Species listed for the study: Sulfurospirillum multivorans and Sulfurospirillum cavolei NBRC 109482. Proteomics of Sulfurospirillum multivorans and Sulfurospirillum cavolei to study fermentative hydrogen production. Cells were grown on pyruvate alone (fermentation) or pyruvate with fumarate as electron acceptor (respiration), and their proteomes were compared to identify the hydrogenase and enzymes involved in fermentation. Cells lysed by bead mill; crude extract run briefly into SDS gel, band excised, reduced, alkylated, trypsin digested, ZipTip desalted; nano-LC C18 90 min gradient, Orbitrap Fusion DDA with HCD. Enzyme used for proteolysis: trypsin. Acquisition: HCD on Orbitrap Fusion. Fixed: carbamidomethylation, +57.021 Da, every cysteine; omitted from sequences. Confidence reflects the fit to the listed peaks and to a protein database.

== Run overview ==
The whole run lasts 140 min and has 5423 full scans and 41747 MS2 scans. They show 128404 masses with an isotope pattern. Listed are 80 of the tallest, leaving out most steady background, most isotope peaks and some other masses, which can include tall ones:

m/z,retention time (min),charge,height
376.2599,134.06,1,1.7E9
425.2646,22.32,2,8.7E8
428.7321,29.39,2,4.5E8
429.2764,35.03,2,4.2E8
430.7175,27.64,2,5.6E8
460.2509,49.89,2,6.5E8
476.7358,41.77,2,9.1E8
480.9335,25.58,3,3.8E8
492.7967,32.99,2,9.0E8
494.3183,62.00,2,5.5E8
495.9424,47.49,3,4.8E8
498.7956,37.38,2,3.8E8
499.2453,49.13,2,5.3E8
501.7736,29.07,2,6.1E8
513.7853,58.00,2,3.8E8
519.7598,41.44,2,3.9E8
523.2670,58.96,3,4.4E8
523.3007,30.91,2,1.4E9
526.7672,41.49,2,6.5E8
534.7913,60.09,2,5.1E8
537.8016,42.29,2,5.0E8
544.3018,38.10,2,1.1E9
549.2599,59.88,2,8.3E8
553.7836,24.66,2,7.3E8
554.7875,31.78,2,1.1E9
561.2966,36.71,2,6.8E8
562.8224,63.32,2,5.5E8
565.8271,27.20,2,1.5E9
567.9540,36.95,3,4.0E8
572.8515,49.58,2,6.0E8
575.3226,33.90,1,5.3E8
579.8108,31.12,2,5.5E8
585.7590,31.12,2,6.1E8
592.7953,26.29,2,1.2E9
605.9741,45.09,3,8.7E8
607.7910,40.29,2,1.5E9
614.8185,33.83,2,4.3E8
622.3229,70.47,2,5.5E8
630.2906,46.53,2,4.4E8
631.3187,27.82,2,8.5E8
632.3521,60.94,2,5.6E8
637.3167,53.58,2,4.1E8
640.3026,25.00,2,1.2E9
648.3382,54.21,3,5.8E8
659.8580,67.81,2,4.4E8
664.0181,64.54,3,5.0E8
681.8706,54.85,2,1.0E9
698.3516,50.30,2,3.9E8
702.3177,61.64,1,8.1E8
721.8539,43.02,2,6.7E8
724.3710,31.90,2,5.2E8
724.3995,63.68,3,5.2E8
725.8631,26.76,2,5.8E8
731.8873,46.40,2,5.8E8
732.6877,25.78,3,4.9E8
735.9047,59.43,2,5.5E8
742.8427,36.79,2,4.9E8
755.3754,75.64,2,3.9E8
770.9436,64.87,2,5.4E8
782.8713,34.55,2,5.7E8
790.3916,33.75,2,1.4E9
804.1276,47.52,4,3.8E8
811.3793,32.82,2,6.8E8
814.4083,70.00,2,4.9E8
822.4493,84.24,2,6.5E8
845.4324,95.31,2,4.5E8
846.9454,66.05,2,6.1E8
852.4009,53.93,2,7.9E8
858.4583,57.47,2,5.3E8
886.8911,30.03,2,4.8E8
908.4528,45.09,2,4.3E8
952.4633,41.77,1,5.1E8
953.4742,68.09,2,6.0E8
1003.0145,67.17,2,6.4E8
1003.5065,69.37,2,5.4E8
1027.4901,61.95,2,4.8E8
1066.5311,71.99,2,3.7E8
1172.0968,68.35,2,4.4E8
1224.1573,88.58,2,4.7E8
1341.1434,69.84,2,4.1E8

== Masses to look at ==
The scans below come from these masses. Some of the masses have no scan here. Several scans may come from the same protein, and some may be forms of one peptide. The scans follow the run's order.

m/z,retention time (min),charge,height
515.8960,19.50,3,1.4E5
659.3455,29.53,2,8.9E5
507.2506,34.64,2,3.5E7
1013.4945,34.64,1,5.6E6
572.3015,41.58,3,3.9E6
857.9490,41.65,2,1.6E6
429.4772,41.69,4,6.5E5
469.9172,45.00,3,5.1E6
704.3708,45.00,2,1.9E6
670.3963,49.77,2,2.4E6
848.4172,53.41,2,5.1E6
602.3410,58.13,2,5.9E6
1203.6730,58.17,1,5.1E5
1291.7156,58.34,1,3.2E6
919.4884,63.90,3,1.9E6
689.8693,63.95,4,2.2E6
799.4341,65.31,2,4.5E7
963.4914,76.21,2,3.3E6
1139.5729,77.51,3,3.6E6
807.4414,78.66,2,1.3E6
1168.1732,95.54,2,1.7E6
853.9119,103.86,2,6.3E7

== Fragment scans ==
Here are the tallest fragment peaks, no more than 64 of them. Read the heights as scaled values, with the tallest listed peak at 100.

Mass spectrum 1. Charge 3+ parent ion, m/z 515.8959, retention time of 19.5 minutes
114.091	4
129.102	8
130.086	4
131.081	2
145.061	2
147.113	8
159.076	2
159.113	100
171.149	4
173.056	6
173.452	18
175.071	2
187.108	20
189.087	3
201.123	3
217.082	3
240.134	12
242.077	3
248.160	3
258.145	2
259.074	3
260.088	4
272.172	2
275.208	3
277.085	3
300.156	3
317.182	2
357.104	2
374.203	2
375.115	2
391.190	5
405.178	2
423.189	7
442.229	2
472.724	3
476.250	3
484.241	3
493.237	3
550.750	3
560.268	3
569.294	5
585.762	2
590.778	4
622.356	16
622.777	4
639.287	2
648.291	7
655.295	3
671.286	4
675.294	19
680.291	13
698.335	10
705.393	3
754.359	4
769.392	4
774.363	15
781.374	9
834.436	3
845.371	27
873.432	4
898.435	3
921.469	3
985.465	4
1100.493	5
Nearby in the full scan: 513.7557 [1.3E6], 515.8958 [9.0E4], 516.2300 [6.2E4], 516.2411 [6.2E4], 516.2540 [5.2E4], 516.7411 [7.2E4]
Explained peaks: no assignments
Peptide: unknown

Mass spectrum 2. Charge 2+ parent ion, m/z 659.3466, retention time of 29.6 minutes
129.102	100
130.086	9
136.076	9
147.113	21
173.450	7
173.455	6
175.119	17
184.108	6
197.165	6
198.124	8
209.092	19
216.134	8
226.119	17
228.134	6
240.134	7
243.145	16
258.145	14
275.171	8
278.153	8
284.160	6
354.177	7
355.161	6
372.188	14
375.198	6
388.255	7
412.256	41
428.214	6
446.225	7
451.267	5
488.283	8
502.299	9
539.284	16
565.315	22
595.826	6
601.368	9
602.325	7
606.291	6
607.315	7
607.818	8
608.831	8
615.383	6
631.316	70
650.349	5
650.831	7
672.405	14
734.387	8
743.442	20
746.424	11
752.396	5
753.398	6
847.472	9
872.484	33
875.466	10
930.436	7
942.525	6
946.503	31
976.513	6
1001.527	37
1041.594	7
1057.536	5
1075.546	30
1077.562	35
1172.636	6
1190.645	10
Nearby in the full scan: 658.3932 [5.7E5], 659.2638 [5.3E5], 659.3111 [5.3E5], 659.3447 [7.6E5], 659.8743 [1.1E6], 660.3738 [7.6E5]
Explained peaks:
129.102,y1-H2O
130.086,y1-NH3
147.113,y1
226.119,b2-NH3
243.145,b2
258.145,y2-NH3
275.171,y2
354.177,b3-H2O
355.161,b3-NH3
372.188,b3
388.255,y3
502.299,y4
602.325,y10(2+)
615.383,y5
650.831,precursor-NH3(2+)
746.424,y6
875.466,y7
930.436,b8
946.503,y8
1057.536,y9-H2O
1075.546,y9
Peptide: NKEAEMLNIQK
How sure: 99%
Other possibilities: none
Likely interfering peptide: KITELKNDVMK [z=2] - y2 278.153, y5 606.291, y6 734.387, y7 847.472, b8 942.525, y8 976.513, b9 1041.594, y9 1077.562, b10 1172.636, y10 1190.645

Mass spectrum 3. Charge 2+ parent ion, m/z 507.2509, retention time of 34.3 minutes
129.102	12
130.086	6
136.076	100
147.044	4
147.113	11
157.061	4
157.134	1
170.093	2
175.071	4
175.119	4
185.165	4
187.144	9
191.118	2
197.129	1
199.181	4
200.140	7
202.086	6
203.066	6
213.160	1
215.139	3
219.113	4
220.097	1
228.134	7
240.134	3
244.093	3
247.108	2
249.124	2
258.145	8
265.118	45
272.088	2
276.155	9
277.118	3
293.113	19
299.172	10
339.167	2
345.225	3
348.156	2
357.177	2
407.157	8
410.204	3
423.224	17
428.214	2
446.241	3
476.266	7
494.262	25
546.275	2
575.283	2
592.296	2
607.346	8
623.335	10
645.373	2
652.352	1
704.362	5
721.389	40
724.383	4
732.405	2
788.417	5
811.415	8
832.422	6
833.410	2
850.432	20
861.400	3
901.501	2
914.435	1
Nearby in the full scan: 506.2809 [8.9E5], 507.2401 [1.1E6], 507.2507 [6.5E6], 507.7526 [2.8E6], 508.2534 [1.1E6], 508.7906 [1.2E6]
Explained peaks:
129.102,y1-H2O
130.086,y1-NH3
136.076,Imm-Y
147.113,y1
191.118,AF-CO internal
200.140,NI-CO internal
219.113,AF internal
228.134,NI internal
244.093,EN internal
249.124,FE-CO internal
258.145,y2-H2O
265.118,a2
276.155,y2
277.118,FE internal
293.113,b2
299.172,NIA internal
339.167,ENI-H2O internal
348.156,AFE internal
357.177,ENI internal
407.157,b3
423.224,y3
428.214,ENIA internal
446.241,NIAF internal
494.262,y4
607.346,y5
704.362,y6-NH3
721.389,y6
832.422,y7-H2O
833.410,y7-NH3
850.432,y7
Peptide: YENIAFEK
How sure: 99%
Other possibilities: none

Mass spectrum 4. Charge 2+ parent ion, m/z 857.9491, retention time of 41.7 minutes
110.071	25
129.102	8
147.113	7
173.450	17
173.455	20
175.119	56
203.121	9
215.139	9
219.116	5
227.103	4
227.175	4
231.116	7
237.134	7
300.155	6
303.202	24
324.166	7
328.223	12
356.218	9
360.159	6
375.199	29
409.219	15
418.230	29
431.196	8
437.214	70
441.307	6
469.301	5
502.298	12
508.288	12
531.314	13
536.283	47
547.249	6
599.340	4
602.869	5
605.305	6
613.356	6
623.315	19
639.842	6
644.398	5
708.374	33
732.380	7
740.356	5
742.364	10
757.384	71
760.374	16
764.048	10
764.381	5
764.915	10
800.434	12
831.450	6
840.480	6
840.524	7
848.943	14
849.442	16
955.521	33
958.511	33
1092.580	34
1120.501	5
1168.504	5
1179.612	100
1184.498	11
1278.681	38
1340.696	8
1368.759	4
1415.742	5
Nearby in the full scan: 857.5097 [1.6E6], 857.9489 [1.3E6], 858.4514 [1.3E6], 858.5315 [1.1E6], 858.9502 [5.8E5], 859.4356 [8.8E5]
Explained peaks:
110.071,Imm-H
175.119,y1
237.134,HV internal
300.155,b3
324.166,HVS internal
375.199,y3
409.219,a4
437.214,b4
508.288,a5
536.283,b5
547.249,y5
605.305,b6-H2O
623.315,b6
639.842,y12(2+)
708.374,y13(2+)
732.380,a7
740.356,y7-NH3
742.364,b7-H2O
757.384,y7
760.374,b7
764.915,y14(2+)
800.434,y15(2+)
848.943,precursor-H2O(2+)
849.442,precursor-NH3(2+)
955.521,y9
958.511,b9
1092.580,y10
1179.612,y11
1278.681,y12
1340.696,b13
1415.742,y13
Peptide: DALHVSHVVPLGDAER
How sure: 99%
Other possibilities: none

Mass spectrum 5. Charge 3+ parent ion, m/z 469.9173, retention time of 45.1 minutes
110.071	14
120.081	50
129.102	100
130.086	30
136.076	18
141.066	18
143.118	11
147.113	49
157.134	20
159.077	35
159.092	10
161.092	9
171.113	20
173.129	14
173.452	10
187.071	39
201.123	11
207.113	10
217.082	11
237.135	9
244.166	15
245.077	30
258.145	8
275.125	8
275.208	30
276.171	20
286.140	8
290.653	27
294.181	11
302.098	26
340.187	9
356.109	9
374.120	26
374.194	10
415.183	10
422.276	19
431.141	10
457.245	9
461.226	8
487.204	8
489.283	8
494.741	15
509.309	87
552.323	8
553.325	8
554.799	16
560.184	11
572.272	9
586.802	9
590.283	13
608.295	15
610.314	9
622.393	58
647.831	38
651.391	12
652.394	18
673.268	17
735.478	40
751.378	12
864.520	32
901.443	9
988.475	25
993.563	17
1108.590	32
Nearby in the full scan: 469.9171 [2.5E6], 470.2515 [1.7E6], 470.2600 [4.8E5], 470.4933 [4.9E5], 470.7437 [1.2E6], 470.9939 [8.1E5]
Explained peaks:
120.081,Imm-F
129.102,y1-H2O
130.086,y1-NH3
143.118,a2
147.113,y1
159.077,GE-CO internal
171.113,b2
173.129,LS-CO internal
187.071,GE internal
201.123,LS internal
217.082,ED-CO internal
245.077,ED internal
275.208,y2
276.171,FK internal
302.098,GED internal
356.109,EDE-H2O internal
374.120,EDE internal
415.183,b4
422.276,y3
431.141,GEDE internal
487.204,DEEL internal
509.309,y4
554.799,y9(2+)
610.314,y10-H2O(2+)
622.393,y5
647.831,y11(2+)
673.268,b6
735.478,y6
864.520,y7
993.563,y8
1108.590,y9
Peptide: IGEDEELLSFKK
How sure: 99%
Other possibilities: none
Likely interfering peptide: VHHSFVALSSNKDYFK [z=4] - b2 237.135, y2 294.181, b3 374.194, y3 457.245, b4 461.226, y4 572.272, b5 608.295, y7 901.443, y8 988.475

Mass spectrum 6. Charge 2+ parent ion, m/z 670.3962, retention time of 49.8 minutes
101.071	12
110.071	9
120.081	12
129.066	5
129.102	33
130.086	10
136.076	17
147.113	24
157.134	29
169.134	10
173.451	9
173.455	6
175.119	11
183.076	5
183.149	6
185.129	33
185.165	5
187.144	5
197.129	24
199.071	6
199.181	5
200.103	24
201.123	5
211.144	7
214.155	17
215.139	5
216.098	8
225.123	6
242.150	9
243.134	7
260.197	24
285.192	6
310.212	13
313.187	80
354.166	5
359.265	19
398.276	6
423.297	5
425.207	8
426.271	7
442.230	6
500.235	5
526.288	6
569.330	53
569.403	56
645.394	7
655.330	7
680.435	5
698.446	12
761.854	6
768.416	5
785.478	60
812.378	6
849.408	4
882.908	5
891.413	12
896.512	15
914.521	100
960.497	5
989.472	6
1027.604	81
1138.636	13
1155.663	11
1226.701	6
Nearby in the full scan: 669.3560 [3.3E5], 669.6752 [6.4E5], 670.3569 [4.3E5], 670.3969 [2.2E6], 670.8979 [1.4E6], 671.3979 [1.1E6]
Explained peaks:
101.071,Imm-Q
129.102,y1-H2O
130.086,y1-NH3
147.113,y1
157.134,a2
183.149,PI-CO internal
185.129,b2
200.103,AQ internal
211.144,PI internal
214.155,QI-CO internal
215.139,IE-CO internal
225.123,IE-H2O internal
242.150,QI internal
243.134,IE internal
260.197,y2
285.192,a3
310.212,PIV internal
313.187,b3
359.265,y3
398.276,a4
423.297,PIVL internal
426.271,b4
442.230,AQIE internal
569.330,y10-H2O(2+)
569.403,y5
680.435,y6-H2O
698.446,y6
785.478,y7
896.512,y8-H2O
914.521,y8
1027.604,y9
1138.636,y10-NH3
1155.663,y10
1226.701,y11
Peptide: LAQIESEPIVLK
How sure: 99%
Other possibilities: none

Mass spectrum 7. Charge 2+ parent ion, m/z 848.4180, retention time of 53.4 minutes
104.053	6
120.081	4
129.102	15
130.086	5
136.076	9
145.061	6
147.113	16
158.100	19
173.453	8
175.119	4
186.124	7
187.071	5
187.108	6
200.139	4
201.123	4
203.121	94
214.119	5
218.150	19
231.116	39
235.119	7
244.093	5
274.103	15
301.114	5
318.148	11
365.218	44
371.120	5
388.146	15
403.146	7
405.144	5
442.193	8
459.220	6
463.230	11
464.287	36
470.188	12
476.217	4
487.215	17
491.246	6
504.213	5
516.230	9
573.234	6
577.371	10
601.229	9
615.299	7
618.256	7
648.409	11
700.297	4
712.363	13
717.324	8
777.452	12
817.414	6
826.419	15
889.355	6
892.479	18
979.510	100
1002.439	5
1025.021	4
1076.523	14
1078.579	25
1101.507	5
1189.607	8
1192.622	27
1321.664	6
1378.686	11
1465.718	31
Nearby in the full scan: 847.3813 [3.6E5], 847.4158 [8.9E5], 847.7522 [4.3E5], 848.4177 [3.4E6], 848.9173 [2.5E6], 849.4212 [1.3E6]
Explained peaks:
104.053,Imm-M
120.081,Imm-F
129.102,y1-H2O
130.086,y1-NH3
145.061,SG internal
147.113,y1
186.124,NV-CO internal
187.071,GE internal
187.108,VS internal
200.139,y2-H2O
201.123,y2-NH3
203.121,a2
214.119,NV internal
218.150,y2
231.116,b2
244.093,EN internal
274.103,SGE internal
301.114,GEN internal
318.148,b3
365.218,y3
388.146,SGEN internal
403.146,SDEA internal
464.287,y4
476.217,a5
504.213,b5
577.371,y5
601.229,b6-NH3
618.256,b6
648.409,y6
700.297,b7-NH3
717.324,b7
777.452,y7
892.479,y8
979.510,y9
1078.579,y10
1192.622,y11
1321.664,y12
1378.686,y13
1465.718,y14
Peptide: MVSGENVSDEAIVFAK
How sure: 99%
Other possibilities: none

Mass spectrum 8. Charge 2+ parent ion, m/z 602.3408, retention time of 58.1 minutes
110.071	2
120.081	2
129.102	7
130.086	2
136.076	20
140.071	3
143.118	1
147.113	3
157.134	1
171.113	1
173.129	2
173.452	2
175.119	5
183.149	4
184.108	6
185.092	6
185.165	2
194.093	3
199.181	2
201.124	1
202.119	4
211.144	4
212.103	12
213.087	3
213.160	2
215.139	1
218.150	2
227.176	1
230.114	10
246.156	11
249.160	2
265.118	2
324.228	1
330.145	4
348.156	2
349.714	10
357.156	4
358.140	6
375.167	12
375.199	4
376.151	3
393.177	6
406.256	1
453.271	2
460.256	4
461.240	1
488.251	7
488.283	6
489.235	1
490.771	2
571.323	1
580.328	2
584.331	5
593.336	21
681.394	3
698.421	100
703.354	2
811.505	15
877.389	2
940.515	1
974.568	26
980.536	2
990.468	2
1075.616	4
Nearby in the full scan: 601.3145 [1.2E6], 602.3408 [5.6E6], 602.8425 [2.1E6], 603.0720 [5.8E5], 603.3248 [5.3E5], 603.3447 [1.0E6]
Explained peaks:
136.076,Imm-Y
175.119,y1
183.149,LP-CO internal
199.181,LL-CO internal
202.119,a2
211.144,LP internal
212.103,b2-H2O
213.087,b2-NH3
227.176,LL internal
230.114,b2
246.156,y2
265.118,TY internal
324.228,LPL internal
349.714,y6(2+)
375.167,b3-H2O
375.199,y3
376.151,b3-NH3
393.177,b3
406.256,y7(2+)
453.271,PLLE internal
488.251,b4-H2O
488.283,y4
489.235,b4-NH3
593.336,precursor-H2O(2+)
681.394,y6-NH3
698.421,y6
811.505,y7
940.515,b8-H2O
974.568,y8
1075.616,y9
Peptide: QTYLPLLEAR
How sure: 99%
Other possibilities: none

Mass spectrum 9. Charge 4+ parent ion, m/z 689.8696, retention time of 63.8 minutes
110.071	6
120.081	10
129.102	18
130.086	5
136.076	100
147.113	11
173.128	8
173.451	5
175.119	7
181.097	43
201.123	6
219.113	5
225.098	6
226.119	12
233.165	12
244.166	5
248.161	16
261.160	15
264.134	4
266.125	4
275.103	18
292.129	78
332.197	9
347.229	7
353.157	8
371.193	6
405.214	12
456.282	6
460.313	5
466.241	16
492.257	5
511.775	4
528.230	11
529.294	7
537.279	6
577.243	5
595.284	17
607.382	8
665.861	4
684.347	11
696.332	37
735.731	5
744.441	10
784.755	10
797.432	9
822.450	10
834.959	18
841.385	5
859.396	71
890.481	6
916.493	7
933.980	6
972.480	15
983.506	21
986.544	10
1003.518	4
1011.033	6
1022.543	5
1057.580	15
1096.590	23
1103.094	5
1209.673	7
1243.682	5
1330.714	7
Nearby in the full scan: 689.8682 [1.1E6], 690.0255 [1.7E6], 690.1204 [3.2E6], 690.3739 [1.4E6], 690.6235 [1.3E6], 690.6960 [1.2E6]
Explained peaks:
110.071,Imm-H
120.081,Imm-F
129.102,y1-H2O
130.086,y1-NH3
136.076,Imm-Y
147.113,y1
173.128,IS-CO internal
201.123,IS internal
219.113,FA internal
225.098,SH internal
226.119,QP internal
233.165,IF-CO internal
248.161,y2
261.160,IF internal
264.134,a2
266.125,HQ internal
275.103,b2-NH3
292.129,b2
332.197,IFA internal
347.229,y3
353.157,SHQ internal
405.214,b3
460.313,y4
466.241,ISHQ internal
529.294,y9(2+)
607.382,y5
665.861,y12(2+)
735.731,y20(3+)
744.441,y6
784.755,y21(3+)
822.450,y22(3+)
834.959,y15(2+)
890.481,y16-NH3(2+)
933.980,b17-H2O(2+)
986.544,y8
1011.033,y18(2+)
1057.580,y9
1103.094,y20(2+)
1243.682,y11
1330.714,y12
Peptide: YQIFAISHQPQLSSVANQHFLVTK
How sure: 99%
Other possibilities: none

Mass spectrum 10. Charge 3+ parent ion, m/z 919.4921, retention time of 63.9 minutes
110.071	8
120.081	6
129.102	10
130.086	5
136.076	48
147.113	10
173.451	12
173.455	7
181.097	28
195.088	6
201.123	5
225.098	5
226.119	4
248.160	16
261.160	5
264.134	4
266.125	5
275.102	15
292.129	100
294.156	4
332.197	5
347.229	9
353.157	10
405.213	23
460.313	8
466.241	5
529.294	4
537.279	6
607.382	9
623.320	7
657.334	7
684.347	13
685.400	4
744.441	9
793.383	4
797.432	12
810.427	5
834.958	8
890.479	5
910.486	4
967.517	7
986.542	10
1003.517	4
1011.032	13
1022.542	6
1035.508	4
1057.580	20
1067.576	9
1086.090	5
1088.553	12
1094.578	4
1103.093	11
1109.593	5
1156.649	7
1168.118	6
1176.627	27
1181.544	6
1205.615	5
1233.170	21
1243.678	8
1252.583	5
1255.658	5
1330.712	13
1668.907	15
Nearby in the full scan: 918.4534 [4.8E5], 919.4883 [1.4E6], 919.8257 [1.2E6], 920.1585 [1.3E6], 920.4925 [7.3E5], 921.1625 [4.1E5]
The same neutral mass as scan 9, in a different charge state and at about the same time. Recurring here: scan 9's y8, y9, y9(2+), y11, y12, y15(2+), y18(2+) and y20(2+).
Explained peaks:
110.071,Imm-H
120.081,Imm-F
129.102,y1-H2O
130.086,y1-NH3
136.076,Imm-Y
147.113,y1
201.123,IS internal
225.098,SH internal
226.119,QP internal
248.160,y2
261.160,IF internal
264.134,a2
266.125,HQ internal
275.102,b2-NH3
292.129,b2
332.197,IFA internal
347.229,y3
353.157,SHQ internal
405.213,b3
460.313,y4
466.241,ISHQ internal
529.294,y9(2+)
607.382,y5
623.320,b5
657.334,b11(2+)
744.441,y6
834.958,y15(2+)
890.479,y16-NH3(2+)
967.517,y17(2+)
986.542,y8
1011.032,y18(2+)
1057.580,y9
1067.576,y19(2+)
1088.553,b9
1094.578,y20-NH3(2+)
1103.093,y20(2+)
1156.649,y10
1168.118,y21-NH3(2+)
1176.627,y21(2+)
1205.615,b21(2+)
1233.170,y22(2+)
1243.678,y11
1330.712,y12
1668.907,y15
Peptide: YQIFAISHQPQLSSVANQHFLVTK
How sure: 99%
Other possibilities: none

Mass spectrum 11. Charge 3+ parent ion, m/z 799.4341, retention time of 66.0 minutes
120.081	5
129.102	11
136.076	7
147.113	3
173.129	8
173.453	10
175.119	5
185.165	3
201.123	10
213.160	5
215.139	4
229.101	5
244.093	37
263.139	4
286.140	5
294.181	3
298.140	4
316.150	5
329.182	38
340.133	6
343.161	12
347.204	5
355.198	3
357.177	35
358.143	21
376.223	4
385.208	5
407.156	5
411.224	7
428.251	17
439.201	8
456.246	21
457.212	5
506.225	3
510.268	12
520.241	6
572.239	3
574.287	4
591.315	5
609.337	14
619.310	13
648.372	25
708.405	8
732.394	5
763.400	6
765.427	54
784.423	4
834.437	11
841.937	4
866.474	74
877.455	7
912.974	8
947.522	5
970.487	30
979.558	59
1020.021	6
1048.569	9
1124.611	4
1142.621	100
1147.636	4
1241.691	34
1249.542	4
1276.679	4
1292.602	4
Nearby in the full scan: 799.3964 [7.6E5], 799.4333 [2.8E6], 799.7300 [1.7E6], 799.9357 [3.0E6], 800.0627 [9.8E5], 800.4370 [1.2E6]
Explained peaks: no assignments
Peptide: unidentified

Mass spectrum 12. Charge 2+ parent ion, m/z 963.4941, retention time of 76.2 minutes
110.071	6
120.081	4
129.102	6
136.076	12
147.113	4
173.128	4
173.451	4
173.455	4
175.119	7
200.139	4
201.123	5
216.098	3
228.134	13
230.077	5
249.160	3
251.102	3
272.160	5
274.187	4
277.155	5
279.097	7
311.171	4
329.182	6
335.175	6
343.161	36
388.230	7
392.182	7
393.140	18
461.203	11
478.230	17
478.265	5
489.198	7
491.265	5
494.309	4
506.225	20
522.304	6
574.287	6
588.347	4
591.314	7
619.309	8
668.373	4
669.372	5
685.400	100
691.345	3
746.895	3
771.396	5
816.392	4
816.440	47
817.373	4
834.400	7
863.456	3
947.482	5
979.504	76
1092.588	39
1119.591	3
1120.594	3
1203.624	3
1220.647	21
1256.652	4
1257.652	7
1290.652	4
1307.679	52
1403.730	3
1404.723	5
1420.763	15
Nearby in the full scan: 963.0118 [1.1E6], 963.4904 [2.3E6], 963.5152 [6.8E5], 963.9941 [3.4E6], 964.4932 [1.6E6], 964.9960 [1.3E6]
Explained peaks:
136.076,Imm-Y
175.119,y1
200.139,a2
216.098,SQ internal
228.134,b2
230.077,ND internal
249.160,YL-CO internal
251.102,DY-CO internal
274.187,y2
277.155,YL internal
279.097,DY internal
311.171,LSQ-H2O internal
329.182,LSQ internal
343.161,b3
388.230,y3
392.182,DYL internal
393.140,NDY internal
478.230,a4
489.198,b4-NH3
506.225,b4
588.347,y5
591.314,a5
619.309,b5
668.373,y6-NH3
685.400,y6
816.392,b7-H2O
816.440,y7
817.373,b7-NH3
834.400,b7
947.482,b8
979.504,y8
1092.588,y9
1203.624,y10-NH3
1220.647,y10
1290.652,y11-NH3
1307.679,y11
1403.730,y12-NH3
1404.723,y12-NH3 isotope
1420.763,y12
Peptide: LNDYLSQLYMPSLNVR
How sure: 99%
Other possibilities: none
Likely interfering peptide: SIALHFHALMIAEGVGMK [z=2] - y1 147.113, b2 201.123, b3 272.160, y3 335.175, y5 491.265, b5 522.304, b6 669.372, y7 691.345, y11 1119.591, y12 1256.652

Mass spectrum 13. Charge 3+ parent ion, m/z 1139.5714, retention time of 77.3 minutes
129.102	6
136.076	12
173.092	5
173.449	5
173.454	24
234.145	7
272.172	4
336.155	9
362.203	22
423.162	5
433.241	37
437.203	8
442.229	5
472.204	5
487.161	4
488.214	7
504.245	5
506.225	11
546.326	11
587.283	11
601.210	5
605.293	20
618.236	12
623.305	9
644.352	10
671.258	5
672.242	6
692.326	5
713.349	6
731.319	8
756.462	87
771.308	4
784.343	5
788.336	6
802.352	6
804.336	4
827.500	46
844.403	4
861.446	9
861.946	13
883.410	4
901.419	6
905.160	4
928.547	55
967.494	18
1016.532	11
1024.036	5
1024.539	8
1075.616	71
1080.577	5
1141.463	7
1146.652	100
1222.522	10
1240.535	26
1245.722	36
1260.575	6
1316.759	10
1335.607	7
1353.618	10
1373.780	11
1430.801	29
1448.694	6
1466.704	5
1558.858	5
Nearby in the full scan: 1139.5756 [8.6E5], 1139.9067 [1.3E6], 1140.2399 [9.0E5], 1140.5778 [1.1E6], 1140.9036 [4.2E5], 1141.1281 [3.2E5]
Explained peaks: no assignments
Peptide: unknown

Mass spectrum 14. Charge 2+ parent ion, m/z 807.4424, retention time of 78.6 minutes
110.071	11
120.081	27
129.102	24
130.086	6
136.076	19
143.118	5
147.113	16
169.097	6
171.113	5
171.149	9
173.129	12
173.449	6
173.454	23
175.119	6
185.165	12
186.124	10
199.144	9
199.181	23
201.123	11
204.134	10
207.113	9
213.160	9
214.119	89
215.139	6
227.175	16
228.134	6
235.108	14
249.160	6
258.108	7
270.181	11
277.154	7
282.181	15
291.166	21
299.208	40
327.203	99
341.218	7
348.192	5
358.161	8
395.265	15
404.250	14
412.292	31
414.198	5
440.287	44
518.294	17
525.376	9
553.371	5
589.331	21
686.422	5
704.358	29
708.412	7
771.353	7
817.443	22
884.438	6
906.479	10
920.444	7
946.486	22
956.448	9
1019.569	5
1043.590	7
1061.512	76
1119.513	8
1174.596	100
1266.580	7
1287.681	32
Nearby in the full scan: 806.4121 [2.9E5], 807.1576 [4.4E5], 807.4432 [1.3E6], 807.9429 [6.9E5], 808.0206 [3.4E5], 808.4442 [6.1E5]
Explained peaks:
129.102,y1-H2O
130.086,y1-NH3
147.113,y1
173.129,LS-CO internal
185.165,VL-CO internal
186.124,a3
199.181,LI-CO internal
201.123,LS internal
204.134,y2
213.160,VL internal
214.119,b3
227.175,LI internal
228.134,NL internal
270.181,GVL internal
291.166,y3
299.208,a4
327.203,b4
358.161,LDE internal
404.250,y4
412.292,a5
414.198,IDAN internal
440.287,b5
518.294,y5
525.376,a6
553.371,b6
589.331,y6
704.358,y7
817.443,y8
946.486,y9
1061.512,y10
1174.596,y11
1287.681,y12
Peptide: GGVLILDEIDANLSGK
How sure: 99%
Other possibilities: none

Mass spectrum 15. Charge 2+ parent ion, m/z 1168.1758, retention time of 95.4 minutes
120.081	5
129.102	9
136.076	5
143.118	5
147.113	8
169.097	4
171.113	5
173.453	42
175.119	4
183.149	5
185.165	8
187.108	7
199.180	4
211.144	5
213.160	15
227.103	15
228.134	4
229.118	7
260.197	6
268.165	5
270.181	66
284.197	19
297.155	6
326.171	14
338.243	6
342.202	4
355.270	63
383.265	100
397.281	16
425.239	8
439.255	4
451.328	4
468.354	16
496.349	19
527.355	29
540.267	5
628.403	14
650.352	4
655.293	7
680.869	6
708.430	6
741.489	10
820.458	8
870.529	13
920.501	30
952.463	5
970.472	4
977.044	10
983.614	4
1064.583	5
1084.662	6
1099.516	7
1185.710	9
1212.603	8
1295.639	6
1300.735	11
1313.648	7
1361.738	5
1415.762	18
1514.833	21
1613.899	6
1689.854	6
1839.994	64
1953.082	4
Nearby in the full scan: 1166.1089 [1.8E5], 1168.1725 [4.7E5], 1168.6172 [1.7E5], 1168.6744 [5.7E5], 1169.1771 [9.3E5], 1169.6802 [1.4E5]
Explained peaks:
129.102,y1-H2O
143.118,GI-CO internal
147.113,y1
169.097,PA internal
171.113,GI internal
183.149,IP-CO internal
185.165,a2
211.144,IP internal
213.160,b2
227.103,PE internal
229.118,EV internal
260.197,y2
268.165,PAV internal
270.181,b3
284.197,GII internal
326.171,PEV internal
355.270,a4
383.265,b4
425.239,PEVV internal
439.255,IPEV internal
468.354,a5
496.349,b5
527.355,y5
540.267,PEVVD internal
628.403,y6
655.293,PEVVDD internal
741.489,y7
870.529,y8
920.501,y17(2+)
977.044,y18(2+)
983.614,y9
1084.662,y10
1185.710,y11
1300.735,y12
1415.762,y13
1514.833,y14
1613.899,y15
1839.994,y17
1953.082,y18
Peptide: IVGIIPEVVDDTTLELTPAVLK
How sure: 99%
Other possibilities: none

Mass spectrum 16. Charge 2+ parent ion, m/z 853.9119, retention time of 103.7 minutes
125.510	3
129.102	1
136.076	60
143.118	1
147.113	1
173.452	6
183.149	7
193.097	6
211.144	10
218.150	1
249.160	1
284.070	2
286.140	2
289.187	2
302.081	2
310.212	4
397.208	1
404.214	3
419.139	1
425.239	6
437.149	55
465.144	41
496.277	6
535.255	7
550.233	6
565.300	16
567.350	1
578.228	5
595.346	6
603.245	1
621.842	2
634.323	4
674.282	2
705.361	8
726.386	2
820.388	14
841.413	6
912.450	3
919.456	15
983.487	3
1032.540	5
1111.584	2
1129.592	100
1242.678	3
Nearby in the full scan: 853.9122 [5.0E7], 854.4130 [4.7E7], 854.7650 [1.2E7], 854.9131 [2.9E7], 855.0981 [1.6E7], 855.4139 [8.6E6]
Explained peaks: no assignments
Peptide: no reliable match

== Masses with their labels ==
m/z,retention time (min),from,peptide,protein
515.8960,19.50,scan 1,unknown,-
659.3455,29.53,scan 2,NKEAEMLNIQK,Helicase (A0AA86DYH4)
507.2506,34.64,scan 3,YENIAFEK,recN
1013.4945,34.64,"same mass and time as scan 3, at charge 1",YENIAFEK,recN
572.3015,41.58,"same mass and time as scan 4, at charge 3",DALHVSHVVPLGDAER,recN
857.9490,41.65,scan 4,DALHVSHVVPLGDAER,recN
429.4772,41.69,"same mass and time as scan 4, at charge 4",DALHVSHVVPLGDAER,recN
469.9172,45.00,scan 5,IGEDEELLSFKK,recN
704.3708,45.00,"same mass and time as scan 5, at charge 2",IGEDEELLSFKK,recN
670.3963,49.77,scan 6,LAQIESEPIVLK,Helicase (A0AA86DYH4)
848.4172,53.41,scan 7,MVSGENVSDEAIVFAK,recN
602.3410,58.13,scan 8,QTYLPLLEAR,recN
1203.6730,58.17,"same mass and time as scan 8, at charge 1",QTYLPLLEAR,recN
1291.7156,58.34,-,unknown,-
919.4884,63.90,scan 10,YQIFAISHQPQLSSVANQHFLVTK,recN
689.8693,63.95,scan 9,YQIFAISHQPQLSSVANQHFLVTK,recN
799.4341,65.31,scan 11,unknown,-
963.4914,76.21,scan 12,LNDYLSQLYMPSLNVR,recN
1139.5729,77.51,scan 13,unknown,-
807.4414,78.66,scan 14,GGVLILDEIDANLSGK,recN
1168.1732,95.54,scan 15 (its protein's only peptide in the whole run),IVGIIPEVVDDTTLELTPAVLK,hydD (rests on one peptide)
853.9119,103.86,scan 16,unknown,-

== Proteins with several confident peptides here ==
- Scans 2 and 6: 2 peptides of Helicase (SMUL_2028, A0AA86DYH4). These scans cover residues 225-247 of its 442 residues.
- Scans 3, 4, 5, 7, 8, 9, 10, 12 and 14: 8 peptides of DNA repair protein RecN (recN, A0AA86AKC6). These scans cover residues 196-207, 309-316, 342-367, 417-432, 448-487 and 494-509 of its 517 residues.